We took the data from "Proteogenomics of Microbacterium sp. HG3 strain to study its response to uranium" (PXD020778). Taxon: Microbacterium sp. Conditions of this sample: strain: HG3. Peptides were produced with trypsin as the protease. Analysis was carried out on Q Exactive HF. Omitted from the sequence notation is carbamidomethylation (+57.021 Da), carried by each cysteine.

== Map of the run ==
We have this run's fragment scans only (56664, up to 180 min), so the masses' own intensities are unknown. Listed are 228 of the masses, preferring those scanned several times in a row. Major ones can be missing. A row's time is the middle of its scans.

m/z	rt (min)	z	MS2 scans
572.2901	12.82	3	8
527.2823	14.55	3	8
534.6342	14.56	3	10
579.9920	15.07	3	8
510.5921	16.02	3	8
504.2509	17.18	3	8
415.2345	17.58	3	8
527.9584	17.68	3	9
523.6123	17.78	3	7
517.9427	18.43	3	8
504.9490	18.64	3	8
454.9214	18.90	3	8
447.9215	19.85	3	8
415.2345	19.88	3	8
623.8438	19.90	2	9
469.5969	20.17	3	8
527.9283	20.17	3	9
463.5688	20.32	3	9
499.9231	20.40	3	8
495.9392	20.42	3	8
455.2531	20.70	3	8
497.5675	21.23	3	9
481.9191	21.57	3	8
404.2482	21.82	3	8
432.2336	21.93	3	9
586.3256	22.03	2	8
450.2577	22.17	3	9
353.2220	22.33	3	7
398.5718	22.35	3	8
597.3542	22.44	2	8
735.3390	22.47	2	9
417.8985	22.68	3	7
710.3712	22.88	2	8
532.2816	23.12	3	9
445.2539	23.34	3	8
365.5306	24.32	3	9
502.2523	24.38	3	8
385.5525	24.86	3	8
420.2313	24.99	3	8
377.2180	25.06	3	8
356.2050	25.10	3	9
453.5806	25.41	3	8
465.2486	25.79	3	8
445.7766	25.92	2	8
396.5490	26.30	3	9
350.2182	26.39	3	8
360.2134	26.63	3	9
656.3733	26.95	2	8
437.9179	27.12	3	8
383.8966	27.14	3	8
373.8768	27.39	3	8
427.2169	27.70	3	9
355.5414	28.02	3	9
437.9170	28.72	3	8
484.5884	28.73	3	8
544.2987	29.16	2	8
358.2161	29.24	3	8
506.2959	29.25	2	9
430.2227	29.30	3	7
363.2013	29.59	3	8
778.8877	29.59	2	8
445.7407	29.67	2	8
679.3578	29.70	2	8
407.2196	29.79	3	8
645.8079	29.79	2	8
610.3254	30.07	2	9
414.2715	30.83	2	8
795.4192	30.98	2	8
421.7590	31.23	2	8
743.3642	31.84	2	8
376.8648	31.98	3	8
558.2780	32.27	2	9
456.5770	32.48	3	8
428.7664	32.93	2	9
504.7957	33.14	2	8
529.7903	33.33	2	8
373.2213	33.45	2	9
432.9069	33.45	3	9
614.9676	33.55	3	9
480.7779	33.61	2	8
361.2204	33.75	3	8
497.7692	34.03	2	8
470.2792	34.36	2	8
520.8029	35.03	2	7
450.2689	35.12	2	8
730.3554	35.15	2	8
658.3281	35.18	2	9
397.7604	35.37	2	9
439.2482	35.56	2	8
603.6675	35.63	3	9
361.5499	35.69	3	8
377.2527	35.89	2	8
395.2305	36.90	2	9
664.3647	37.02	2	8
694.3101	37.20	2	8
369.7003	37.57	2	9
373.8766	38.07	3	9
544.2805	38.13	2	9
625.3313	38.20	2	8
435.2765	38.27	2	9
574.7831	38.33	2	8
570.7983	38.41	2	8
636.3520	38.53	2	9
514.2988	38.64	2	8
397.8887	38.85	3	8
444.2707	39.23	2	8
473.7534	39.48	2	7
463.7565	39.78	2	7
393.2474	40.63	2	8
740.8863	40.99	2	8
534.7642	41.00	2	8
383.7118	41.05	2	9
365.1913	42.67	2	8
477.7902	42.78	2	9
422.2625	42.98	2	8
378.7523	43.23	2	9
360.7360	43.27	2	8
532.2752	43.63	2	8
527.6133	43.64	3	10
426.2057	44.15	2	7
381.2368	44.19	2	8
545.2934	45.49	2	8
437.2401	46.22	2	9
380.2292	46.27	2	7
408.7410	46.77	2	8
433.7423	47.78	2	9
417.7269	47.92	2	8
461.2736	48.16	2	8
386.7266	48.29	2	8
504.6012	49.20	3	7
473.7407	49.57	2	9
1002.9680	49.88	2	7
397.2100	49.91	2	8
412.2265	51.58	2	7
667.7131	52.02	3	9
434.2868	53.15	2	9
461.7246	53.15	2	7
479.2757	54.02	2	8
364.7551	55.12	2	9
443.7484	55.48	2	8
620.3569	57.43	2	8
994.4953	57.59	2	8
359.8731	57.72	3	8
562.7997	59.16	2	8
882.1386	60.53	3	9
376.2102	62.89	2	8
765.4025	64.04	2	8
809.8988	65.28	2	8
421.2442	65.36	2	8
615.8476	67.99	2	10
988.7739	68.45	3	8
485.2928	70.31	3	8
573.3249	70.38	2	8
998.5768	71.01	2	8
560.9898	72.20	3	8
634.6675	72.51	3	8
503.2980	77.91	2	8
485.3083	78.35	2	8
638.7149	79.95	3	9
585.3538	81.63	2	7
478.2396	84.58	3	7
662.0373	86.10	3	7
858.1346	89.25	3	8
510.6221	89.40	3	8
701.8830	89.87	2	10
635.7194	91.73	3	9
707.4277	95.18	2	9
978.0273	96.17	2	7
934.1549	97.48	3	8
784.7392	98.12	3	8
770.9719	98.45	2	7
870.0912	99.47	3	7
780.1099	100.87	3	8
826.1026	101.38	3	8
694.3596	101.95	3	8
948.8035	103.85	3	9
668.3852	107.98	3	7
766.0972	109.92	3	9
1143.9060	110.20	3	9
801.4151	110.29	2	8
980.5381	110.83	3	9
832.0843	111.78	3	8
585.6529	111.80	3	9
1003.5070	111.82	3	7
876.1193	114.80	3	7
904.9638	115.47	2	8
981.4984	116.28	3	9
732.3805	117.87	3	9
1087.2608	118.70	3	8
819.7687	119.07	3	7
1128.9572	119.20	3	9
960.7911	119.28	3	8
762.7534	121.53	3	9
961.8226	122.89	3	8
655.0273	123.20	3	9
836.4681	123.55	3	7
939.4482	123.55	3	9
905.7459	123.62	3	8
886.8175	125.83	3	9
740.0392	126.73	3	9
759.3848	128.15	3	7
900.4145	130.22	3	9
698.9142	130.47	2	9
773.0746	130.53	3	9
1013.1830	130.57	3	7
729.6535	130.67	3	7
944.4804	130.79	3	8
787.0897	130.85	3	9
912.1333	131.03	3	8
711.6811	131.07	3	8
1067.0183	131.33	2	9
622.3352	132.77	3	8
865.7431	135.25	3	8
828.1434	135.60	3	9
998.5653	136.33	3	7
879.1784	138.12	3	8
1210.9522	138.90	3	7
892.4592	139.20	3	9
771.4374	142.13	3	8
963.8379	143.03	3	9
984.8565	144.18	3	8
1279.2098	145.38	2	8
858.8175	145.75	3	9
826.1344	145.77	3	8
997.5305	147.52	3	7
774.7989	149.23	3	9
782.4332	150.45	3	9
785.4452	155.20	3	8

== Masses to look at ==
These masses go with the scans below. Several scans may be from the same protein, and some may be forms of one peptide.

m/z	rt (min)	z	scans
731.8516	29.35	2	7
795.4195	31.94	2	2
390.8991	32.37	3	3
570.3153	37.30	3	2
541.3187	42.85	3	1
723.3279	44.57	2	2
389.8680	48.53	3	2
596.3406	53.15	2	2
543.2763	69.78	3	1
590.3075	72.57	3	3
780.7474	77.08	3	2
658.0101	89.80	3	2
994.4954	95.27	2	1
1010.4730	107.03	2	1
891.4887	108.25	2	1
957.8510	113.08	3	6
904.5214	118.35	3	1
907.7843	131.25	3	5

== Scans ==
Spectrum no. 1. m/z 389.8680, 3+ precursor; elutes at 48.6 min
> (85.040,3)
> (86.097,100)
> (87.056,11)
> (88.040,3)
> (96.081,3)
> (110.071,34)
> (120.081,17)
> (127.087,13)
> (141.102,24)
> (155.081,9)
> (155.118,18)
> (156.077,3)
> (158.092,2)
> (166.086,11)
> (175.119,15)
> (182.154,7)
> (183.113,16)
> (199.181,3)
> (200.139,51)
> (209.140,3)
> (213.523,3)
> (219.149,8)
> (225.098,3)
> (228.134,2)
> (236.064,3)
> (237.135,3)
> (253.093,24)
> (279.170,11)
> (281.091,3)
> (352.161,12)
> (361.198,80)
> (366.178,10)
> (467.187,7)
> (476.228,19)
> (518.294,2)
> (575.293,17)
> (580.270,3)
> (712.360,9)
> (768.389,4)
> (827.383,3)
Explained peaks: 175.119 = y(1) +R, 361.198 = y(2) +W, 476.228 = y(3) +D, 575.293 = y(4) +V, 712.360 = y(5) +H, 827.383 = y(6) +D, 228.134 = b(2) +NI, 158.092 = y(1)-NH3, 87.056 = a(1), 200.139 = a(2), 209.140 = internal HV-CO, 225.098 = internal DH-CO, 237.135 = internal HV, 253.093 = internal DH, 352.161 = internal DHV, 366.178 = internal IDH, 467.187 = internal DHVD, 86.097 = immonium L/I, 88.040 = immonium D, 110.071 = immonium H
Sequence: NIIDHVDWR
ID confidence: 99%

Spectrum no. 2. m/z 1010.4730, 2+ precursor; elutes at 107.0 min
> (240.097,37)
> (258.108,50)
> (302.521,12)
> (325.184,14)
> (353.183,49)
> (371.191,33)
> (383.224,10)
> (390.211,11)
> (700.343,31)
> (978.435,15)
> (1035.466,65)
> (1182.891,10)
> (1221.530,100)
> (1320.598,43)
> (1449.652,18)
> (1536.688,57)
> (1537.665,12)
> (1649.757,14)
Explained peaks: 390.211 = y(4), 978.435 = y(8), 1035.466 = y(9) +G, 1221.530 = y(10) +W, 1449.652 = y(12) +EV, 1536.688 = y(13) +S, 1649.757 = y(14) +L, 258.108 = b(2) +EQ, 371.191 = b(3) +L, 700.343 = b(6) +LSE, 1320.598 = b(11), 240.097 = b(2)-H2O, 353.183 = b(3)-H2O
Sequence: EQLLSEVWGYDYFGGTR
ID confidence: 99%
From: Response regulator transcription factor (PWF71_12890, A0AAJ5V768, Microbacterium maritypicum)

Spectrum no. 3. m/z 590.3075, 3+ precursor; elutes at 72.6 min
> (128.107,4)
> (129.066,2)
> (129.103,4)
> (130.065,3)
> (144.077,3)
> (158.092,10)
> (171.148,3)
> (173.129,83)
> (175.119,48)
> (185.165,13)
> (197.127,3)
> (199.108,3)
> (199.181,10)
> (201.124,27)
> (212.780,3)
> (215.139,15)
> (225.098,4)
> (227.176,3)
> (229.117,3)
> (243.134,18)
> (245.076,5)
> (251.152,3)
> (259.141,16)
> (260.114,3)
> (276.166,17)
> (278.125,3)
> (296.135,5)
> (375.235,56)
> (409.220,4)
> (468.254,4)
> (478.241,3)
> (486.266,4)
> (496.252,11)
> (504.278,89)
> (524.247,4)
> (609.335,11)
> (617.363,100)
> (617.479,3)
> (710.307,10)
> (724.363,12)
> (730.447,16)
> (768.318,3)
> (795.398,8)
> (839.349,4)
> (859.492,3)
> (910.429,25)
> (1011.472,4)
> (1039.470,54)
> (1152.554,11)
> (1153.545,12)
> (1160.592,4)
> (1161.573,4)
Explained peaks: 175.119 = y(1) +R, 276.166 = y(2) +T, 375.235 = y(3) +V, 504.278 = y(4) +E, 617.363 = y(5) +L, 730.447 = y(6) +I, 859.492 = y(7) +E, 201.124 = b(2) +SL, 496.252 = b(5) +ASH, 609.335 = b(6) +L, 724.363 = b(7) +D, 795.398 = b(8) +A, 910.429 = b(9) +D, 1039.470 = b(10) +E, 1152.554 = b(11) +I, 158.092 = y(1)-NH3, 259.141 = y(2)-NH3, 486.266 = y(4)-H2O, 478.241 = b(5)-H2O, 173.129 = a(2), 468.254 = a(5), 1011.472 = a(10), 199.181 = internal IL-CO, 215.139 = internal EI-CO, 225.098 = internal SH, 227.176 = internal IL, 229.117 = internal LD, 243.134 = internal EI, 245.076 = internal DE, 251.152 = internal HL, 278.125 = internal ASH-H2O, 296.135 = internal ASH, 409.220 = internal LASH
Sequence: SLASHLDADEILEVTR
ID confidence: 98%

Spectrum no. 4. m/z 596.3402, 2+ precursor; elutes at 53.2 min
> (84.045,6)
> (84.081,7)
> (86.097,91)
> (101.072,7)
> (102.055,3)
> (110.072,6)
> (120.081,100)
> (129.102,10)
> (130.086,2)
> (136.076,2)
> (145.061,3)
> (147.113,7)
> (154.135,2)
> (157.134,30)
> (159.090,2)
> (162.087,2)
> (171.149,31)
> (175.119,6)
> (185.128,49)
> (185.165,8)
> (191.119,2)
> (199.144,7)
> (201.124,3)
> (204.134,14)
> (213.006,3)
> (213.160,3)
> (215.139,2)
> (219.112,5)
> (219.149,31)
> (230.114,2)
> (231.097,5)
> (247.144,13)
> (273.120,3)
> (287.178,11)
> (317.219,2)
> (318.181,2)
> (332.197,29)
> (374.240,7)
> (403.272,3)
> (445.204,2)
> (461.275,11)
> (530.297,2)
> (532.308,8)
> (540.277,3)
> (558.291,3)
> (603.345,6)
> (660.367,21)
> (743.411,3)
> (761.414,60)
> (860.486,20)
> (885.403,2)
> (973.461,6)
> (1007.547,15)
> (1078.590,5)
Explained peaks: 147.113 = y(1) +K, 204.134 = y(2) +G, 317.219 = y(3) +I, 374.240 = y(4) +G, 461.275 = y(5) +S, 603.345 = y(7) +AA, 761.414 = y(9) +TG, 860.486 = y(10) +V, 1007.547 = y(11) +F, 1078.590 = y(12) +A, 185.128 = b(2) +IA, 332.197 = b(3) +F, 532.308 = b(5) +VT, 660.367 = b(7) +GA, 129.102 = y(1)-H2O, 130.086 = y(1)-NH3, 743.411 = y(9)-H2O, 157.134 = a(2), 145.061 = internal SG, 191.119 = internal AF-CO, 201.124 = internal VT, 219.112 = internal AF, 219.149 = internal FV-CO, 230.114 = internal TGA, 247.144 = internal FV, 318.181 = internal AFV, 84.081 = immonium K-NH3, 86.097 = immonium L/I, 120.081 = immonium F
Sequence: IAFVTGAASGIGK
ID confidence: 99%
From: Short-chain dehydrogenase (RSA3_08345, A0A147F878, Microbacterium testaceum)

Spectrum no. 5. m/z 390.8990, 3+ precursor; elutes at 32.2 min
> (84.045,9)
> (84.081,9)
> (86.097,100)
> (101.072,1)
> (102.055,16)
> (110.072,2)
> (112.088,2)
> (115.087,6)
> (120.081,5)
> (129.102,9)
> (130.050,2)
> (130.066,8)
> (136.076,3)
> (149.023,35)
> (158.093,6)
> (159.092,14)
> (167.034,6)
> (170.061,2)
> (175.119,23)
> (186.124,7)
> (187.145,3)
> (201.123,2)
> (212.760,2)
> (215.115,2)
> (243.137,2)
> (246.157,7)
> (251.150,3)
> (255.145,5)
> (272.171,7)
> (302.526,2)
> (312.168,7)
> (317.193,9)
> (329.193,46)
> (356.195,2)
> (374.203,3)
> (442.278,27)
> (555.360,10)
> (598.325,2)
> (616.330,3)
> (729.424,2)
Explained peaks: 175.119 = y(1) +R, 272.171 = y(2) +P, 329.193 = y(3) +G, 442.278 = y(4) +L, 555.360 = y(5) +L, 186.124 = b(2) +GK, 374.203 = b(4) +TS, 616.330 = b(6) +IE, 158.093 = y(1)-NH3, 255.145 = y(2)-NH3, 312.168 = y(3)-NH3, 356.195 = b(4)-H2O, 598.325 = b(6)-H2O, 201.123 = internal SI, 84.045 = immonium E-H2O, 84.081 = immonium K-NH3, 86.097 = immonium L/I, 102.055 = immonium E, 112.088 = immonium R-NH3
Sequence: GKTSIELLGPR
ID confidence: 99%

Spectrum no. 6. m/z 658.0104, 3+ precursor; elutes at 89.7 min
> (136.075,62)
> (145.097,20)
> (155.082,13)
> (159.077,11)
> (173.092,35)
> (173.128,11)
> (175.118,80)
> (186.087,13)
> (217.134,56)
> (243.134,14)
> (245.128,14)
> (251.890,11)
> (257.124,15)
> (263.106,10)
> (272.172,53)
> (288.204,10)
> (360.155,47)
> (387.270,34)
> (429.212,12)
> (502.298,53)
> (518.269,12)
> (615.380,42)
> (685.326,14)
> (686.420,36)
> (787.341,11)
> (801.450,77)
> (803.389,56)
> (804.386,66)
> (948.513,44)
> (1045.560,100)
Explained peaks: 175.118 = y(1) +R, 288.204 = y(2) +I, 387.270 = y(3) +V, 502.298 = y(4) +D, 615.380 = y(5) +I, 686.420 = y(6) +A, 801.450 = y(7) +D, 948.513 = y(8) +F, 1045.560 = y(9) +P, 173.092 = b(2) +TA, 429.212 = b(5) +GQA, 685.326 = b(8) +QGA, 155.082 = b(2)-H2O, 145.097 = a(2), 186.087 = internal GQ, 217.134 = internal PF-CO, 243.134 = internal IE, 245.128 = internal PF, 257.124 = internal AGQ, 360.155 = internal PFD
Sequence: TAGQAQGAIEPFDAIDVIR
ID confidence: 99%

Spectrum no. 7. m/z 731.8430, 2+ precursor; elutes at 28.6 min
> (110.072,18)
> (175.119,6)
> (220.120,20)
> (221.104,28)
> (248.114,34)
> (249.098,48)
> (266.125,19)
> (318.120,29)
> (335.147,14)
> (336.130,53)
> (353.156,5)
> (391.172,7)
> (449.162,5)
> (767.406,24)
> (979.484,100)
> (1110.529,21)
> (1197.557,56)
Explained peaks: 175.119 = y(1) +R, 767.406 = y(7), 979.484 = y(9) +PD, 1110.529 = y(10) +M, 1197.557 = y(11) +S, 266.125 = b(2) +QH, 353.156 = b(3) +S, 248.114 = b(2)-H2O, 249.098 = b(2)-NH3, 335.147 = b(3)-H2O, 336.130 = b(3)-NH3, 110.072 = immonium H
Sequence: QHSMPDASTIYGR
ID confidence: 90%

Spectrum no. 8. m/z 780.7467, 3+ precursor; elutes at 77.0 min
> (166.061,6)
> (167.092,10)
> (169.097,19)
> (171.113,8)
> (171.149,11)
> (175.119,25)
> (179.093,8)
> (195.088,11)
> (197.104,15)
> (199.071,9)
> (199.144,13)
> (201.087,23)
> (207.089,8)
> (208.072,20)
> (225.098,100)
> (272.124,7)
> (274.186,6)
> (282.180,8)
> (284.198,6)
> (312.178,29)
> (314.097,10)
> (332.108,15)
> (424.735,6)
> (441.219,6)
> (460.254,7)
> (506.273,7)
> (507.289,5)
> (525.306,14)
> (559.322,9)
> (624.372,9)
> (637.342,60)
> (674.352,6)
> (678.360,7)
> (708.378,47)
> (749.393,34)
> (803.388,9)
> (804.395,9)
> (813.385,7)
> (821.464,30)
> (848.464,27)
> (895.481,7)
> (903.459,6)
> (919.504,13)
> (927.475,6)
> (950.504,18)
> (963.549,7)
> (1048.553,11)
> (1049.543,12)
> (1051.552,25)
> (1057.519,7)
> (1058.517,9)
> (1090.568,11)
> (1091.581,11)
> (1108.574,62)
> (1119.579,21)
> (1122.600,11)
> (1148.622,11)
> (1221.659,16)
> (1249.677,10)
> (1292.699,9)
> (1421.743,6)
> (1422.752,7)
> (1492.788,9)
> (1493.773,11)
Explained peaks: 175.119 = y(1) +R, 312.178 = y(2) +H, 441.219 = y(3) +E, 637.342 = y(5) +PV, 708.378 = y(6) +A, 821.464 = y(7) +I, 950.504 = y(8) +E, 1051.552 = y(9) +T, 1108.574 = y(10) +G, 1221.659 = y(11) +L, 1292.699 = y(12) +A, 1421.743 = y(13) +E, 1492.788 = y(14) +A, 225.098 = b(2) +SH, 506.273 = b(5) +PAL, 678.360 = b(7) +TA, 749.393 = b(8) +A, 848.464 = b(9) +V, 424.735 = b(9) 2+, 919.504 = b(10) +A, 460.254 = b(10) 2+, 1048.553 = b(11) +E, 1119.579 = b(12) +A, 1090.568 = y(10)-H2O, 207.089 = b(2)-H2O, 197.104 = a(2), 1091.581 = a(12), 169.097 = internal PA, 171.113 = internal AV, 201.087 = internal AE, 272.124 = internal AEA, 282.180 = internal PAL, 525.306 = internal PALTAA, 1422.752 = y(13) isotope
Sequence: SHPALTAAVAEALGTEIAPVEHR
ID confidence: 99%

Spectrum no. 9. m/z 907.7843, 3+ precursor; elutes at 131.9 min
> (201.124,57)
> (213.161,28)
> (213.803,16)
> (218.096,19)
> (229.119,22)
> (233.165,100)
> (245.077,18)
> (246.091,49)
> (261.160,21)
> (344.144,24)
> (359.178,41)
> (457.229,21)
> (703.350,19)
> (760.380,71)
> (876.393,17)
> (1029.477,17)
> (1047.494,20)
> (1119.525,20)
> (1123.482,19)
Explained peaks: none
Sequence: no reliable match

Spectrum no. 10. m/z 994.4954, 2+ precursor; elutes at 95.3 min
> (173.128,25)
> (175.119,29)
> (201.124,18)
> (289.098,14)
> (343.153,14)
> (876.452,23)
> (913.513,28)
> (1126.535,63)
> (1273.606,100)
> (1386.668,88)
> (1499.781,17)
Explained peaks: 175.119 = y(1) +R, 876.452 = y(8), 1126.535 = y(10) +SY, 1273.606 = y(11) +F, 1386.668 = y(12) +L, 1499.781 = y(13) +I, 201.124 = b(2) +TV, 173.128 = a(2), 289.098 = internal QC
Sequence: TVQCILFSYDDVTGTLR
ID confidence: 90%

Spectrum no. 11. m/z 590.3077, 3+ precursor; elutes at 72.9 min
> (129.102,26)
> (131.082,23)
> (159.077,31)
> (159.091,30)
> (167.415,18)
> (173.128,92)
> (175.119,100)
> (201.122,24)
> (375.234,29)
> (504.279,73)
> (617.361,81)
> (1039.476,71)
The same precursor as scan 3 and at about the same time. Recurring here: that scan's b(2), b(10), y(1), y(3), y(4) and y(5).
Explained peaks: 175.119 = y(1) +R, 375.234 = y(3) +VT, 504.279 = y(4) +E, 617.361 = y(5) +L, 201.122 = b(2) +SL, 1039.476 = b(10), 173.128 = a(2), 131.082 = internal AS-CO, 159.077 = internal AS
Sequence: SLASHLDADEILEVTR
ID confidence: 90%

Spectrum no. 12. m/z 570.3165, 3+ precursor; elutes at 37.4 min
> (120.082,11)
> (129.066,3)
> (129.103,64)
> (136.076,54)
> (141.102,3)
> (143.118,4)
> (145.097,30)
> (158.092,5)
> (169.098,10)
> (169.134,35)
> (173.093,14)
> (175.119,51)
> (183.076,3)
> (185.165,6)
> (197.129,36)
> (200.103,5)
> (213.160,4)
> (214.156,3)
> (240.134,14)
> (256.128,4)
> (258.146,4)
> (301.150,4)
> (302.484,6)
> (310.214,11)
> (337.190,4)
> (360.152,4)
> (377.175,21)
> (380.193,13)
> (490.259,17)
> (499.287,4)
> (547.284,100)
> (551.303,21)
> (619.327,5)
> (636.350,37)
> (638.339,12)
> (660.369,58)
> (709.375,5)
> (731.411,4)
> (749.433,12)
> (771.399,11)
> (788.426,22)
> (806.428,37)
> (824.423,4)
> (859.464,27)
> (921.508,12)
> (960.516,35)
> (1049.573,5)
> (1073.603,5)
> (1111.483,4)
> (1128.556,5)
Explained peaks: 175.119 = y(1) +R, 377.175 = y(3) +SD, 490.259 = y(4) +L, 547.284 = y(5) +G, 660.369 = y(6) +L, 788.426 = y(7) +Q, 859.464 = y(8) +A, 960.516 = y(9) +T, 1073.603 = y(10) +L, 499.287 = b(4), 636.350 = b(5) +H, 749.433 = b(6) +L, 921.508 = b(8) +TA, 1049.573 = b(9) +Q, 158.092 = y(1)-NH3, 360.152 = y(3)-NH3, 771.399 = y(7)-NH3, 240.134 = b(2)-NH3, 619.327 = b(5)-NH3, 731.411 = b(6)-H2O, 145.097 = internal TA-CO, 173.093 = internal TA, 200.103 = internal AQ, 258.146 = internal GLS, 301.150 = internal TAQ, 380.193 = internal LEH
Sequence: KQLEHLTAQLGLSDR
ID confidence: 99%

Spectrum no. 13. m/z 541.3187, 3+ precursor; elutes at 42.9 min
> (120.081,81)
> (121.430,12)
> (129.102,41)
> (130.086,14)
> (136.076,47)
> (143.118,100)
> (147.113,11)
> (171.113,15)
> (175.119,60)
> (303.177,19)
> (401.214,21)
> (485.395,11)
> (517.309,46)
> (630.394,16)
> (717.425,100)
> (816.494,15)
Explained peaks: 175.119 = y(1) +R, 303.177 = y(3) +GA, 517.309 = y(5) +TL, 630.394 = y(6) +I, 717.425 = y(7) +S, 816.494 = y(8) +V, 171.113 = b(2) +GL, 143.118 = a(2)
Sequence: GLQKLEHVSITLGAR
ID confidence: 99%

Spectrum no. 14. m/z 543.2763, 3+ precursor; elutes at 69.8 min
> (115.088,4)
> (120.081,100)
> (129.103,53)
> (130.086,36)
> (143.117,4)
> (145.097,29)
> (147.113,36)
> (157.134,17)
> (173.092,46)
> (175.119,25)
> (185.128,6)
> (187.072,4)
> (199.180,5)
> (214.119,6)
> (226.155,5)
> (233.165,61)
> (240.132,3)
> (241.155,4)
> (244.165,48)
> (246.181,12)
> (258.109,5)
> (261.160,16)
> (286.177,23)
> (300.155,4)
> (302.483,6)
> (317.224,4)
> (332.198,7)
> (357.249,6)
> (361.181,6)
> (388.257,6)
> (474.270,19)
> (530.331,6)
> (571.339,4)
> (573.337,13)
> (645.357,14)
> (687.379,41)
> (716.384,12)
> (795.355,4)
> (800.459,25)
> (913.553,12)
Explained peaks: none
Sequence: unidentified

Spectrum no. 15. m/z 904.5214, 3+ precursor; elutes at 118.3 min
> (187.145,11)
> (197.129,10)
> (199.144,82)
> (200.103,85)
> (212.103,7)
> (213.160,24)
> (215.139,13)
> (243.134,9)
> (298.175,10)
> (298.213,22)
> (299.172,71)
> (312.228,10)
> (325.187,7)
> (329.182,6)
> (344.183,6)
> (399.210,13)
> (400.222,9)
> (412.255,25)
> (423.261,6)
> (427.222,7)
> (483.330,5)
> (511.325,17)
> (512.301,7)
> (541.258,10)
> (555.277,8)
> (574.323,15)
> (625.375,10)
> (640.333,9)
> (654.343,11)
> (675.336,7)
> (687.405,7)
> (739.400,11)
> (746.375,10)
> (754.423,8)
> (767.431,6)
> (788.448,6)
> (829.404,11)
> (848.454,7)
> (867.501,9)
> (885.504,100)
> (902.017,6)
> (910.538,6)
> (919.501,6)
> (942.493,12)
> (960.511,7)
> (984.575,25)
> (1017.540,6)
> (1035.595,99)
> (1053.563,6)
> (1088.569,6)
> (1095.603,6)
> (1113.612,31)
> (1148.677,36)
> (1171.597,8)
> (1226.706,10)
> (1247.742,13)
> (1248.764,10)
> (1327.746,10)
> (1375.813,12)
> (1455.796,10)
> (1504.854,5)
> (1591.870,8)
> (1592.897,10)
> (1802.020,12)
Explained peaks: 399.210 = y(3) +SHR, 512.301 = y(4) +L, 625.375 = y(5) +L, 754.423 = y(6) +E, 867.501 = y(7) +L, 1035.595 = y(9) +PA, 1148.677 = y(10) +L, 1247.742 = y(11) +V, 1375.813 = y(12) +Q, 1504.854 = y(13) +E, 1591.870 = y(14) +S, 1802.020 = y(16) +PL, 200.103 = b(2) +AQ, 299.172 = b(3) +V, 412.255 = b(4) +L, 511.325 = b(5) +V, 910.538 = b(9), 483.330 = a(5), 187.145 = internal LT-CO, 197.129 = internal LT-H2O, 213.160 = internal VL, 215.139 = internal LT, 243.134 = internal LE, 298.175 = internal PLS, 312.228 = internal VLV, 329.182 = internal LTN, 400.222 = internal LTNA, 427.222 = internal PLSE, 555.277 = internal PLSEQ, 654.343 = internal PLSEQV
Sequence: AQVLVLTNAPLSEQVLPALELLSHR
ID confidence: 99%
From: Response regulator transcription factor (PWF71_12890, A0AAJ5V768, Microbacterium maritypicum)
Probable second peptide in the scan: VVVPVTFTEATLGATIEVPTLGGDVVK, 3+, precursor 904.84. Ions: 199.144 = b(2), 298.213 = b(3), 574.323 = y(6), 687.405 = y(7), 788.448 = y(8), 885.504 = y(9), 984.575 = y(10), 1113.612 = y(11), 1226.706 = y(12), 1327.746 = y(13)

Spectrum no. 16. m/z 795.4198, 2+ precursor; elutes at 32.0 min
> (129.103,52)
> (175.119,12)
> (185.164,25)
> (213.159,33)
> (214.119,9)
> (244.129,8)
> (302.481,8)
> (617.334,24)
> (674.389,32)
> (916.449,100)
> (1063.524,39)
Explained peaks: 175.119 = y(1) +R, 617.334 = y(5), 916.449 = y(8) +PSD, 1063.524 = y(9) +F, 213.159 = b(2) +VL, 674.389 = b(6), 185.164 = a(2), 214.119 = internal NV, 244.129 = internal DK
Sequence: VLADKFPSDTNVQR
ID confidence: 90%

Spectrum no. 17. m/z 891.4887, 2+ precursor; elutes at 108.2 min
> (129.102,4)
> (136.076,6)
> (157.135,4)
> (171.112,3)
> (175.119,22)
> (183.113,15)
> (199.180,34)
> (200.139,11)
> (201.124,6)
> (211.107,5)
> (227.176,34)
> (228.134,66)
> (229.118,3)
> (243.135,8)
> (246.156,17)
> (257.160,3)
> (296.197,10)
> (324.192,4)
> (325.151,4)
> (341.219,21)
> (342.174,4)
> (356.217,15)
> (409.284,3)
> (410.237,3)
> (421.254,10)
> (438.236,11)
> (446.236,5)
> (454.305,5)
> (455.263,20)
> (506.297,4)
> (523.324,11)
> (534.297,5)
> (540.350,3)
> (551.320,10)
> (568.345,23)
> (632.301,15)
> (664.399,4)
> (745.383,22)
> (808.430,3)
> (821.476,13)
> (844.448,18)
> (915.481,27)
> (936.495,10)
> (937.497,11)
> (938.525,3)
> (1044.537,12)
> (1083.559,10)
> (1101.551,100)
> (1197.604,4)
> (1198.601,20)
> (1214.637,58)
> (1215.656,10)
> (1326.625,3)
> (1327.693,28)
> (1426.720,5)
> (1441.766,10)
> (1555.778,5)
Explained peaks: 175.119 = y(1) +R, 246.156 = y(2) +A, 446.236 = y(4) +AE, 632.301 = y(6) +GE, 745.383 = y(7) +L, 844.448 = y(8) +V, 915.481 = y(9) +A, 1044.537 = y(10) +E, 1101.551 = y(11) +G, 1214.637 = y(12) +L, 1441.766 = y(14) +NL, 228.134 = b(2) +LN, 341.219 = b(3) +L, 455.263 = b(4) +N, 568.345 = b(5) +L, 938.525 = b(9), 1197.604 = y(12)-NH3, 211.107 = b(2)-NH3, 324.192 = b(3)-NH3, 438.236 = b(4)-NH3, 551.320 = b(5)-NH3, 664.399 = b(6)-NH3, 200.139 = a(2), 540.350 = a(5), 171.112 = internal LG, 199.180 = internal LL-CO, 227.176 = internal LL, 342.174 = internal NLN, 454.305 = internal LNLL
Sequence: LNLNLLGEAVLGEAEAR
ID confidence: 99%

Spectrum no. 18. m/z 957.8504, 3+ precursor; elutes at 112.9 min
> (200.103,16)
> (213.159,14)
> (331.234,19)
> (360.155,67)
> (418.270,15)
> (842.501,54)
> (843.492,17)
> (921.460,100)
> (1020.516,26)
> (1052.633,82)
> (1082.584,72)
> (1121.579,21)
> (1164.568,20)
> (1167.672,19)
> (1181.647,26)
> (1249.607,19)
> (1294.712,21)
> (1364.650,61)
Explained peaks: none
Sequence: unassigned
Part of the spectrum fits: AAQGEKIELAAVLLVDGATVTTDADSLAK, 3+, precursor 957.52. Ions: 331.234 = y(3), 1020.516 = y(10), 1082.584 = b(11), 1181.647 = b(12), 1364.650 = y(14)

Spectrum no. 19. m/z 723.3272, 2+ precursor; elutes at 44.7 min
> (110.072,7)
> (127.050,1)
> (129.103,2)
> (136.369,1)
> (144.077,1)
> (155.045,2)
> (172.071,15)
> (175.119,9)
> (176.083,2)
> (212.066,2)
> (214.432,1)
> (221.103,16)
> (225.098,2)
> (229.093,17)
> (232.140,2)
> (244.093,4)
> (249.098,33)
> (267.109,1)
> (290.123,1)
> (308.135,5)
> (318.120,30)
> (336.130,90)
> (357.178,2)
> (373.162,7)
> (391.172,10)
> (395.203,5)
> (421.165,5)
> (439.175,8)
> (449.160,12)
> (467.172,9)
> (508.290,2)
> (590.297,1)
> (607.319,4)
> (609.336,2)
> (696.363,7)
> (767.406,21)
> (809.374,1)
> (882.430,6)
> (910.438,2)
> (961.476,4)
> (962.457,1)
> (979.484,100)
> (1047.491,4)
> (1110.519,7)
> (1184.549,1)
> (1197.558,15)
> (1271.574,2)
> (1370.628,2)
Relative to scan 7, this peptide measures about 17.03 Da lighter. The peaks in common include that scan's y(1), y(7), y(9), y(10) and y(11). Moved by the same mass: that scan's b(2) to 249.098, b(3) to 336.130.
Explained peaks: 175.119 = y(1) +R, 232.140 = y(2) +G, 395.203 = y(3) +Y, 508.290 = y(4) +I, 609.336 = y(5) +T, 696.363 = y(6) +S, 767.406 = y(7) +A, 882.430 = y(8) +D, 979.484 = y(9) +P, 1110.519 = y(10) +M, 1197.558 = y(11) +S, 249.098 = b(2) +(pyro)-QH, 336.130 = b(3) +S, 467.172 = b(4) +M, 961.476 = y(9)-H2O, 962.457 = y(9)-NH3, 318.120 = b(3)-H2O, 449.160 = b(4)-H2O, 221.103 = a(2), 308.135 = a(3), 439.175 = a(4), 225.098 = internal HS, 110.072 = immonium H
Sequence: (pyro)-QHSMPDASTIYGR
ID confidence: 99%

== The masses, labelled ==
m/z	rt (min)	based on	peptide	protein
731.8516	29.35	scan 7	QHSMPDASTIYGR	-
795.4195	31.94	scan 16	VLADKFPSDTNVQR	-
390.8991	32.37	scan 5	GKTSIELLGPR	-
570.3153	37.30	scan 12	KQLEHLTAQLGLSDR	-
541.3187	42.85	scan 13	GLQKLEHVSITLGAR	-
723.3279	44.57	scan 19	(pyro)-QHSMPDASTIYGR	-
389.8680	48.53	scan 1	NIIDHVDWR	-
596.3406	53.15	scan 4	IAFVTGAASGIGK	Short-chain dehydrogenase (A0A147F878)
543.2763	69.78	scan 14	unassigned	-
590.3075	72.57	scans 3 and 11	SLASHLDADEILEVTR	-
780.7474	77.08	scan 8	SHPALTAAVAEALGTEIAPVEHR	-
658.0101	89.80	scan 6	TAGQAQGAIEPFDAIDVIR	-
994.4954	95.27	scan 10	TVQCILFSYDDVTGTLR	-
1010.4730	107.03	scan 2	EQLLSEVWGYDYFGGTR	Response regulator transcription factor (A0AAJ5V768)
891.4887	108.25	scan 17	LNLNLLGEAVLGEAEAR	-
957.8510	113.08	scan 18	unassigned	-
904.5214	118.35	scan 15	AQVLVLTNAPLSEQVLPALELLSHR	Response regulator transcription factor (A0AAJ5V768)
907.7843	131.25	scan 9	unassigned	-

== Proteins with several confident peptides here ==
- Scans 2 and 15: 2 peptides of Response regulator transcription factor (PWF71_12890, A0AAJ5V768, Microbacterium maritypicum). These scans cover residues 2-26 and 169-185 of its 227 residues.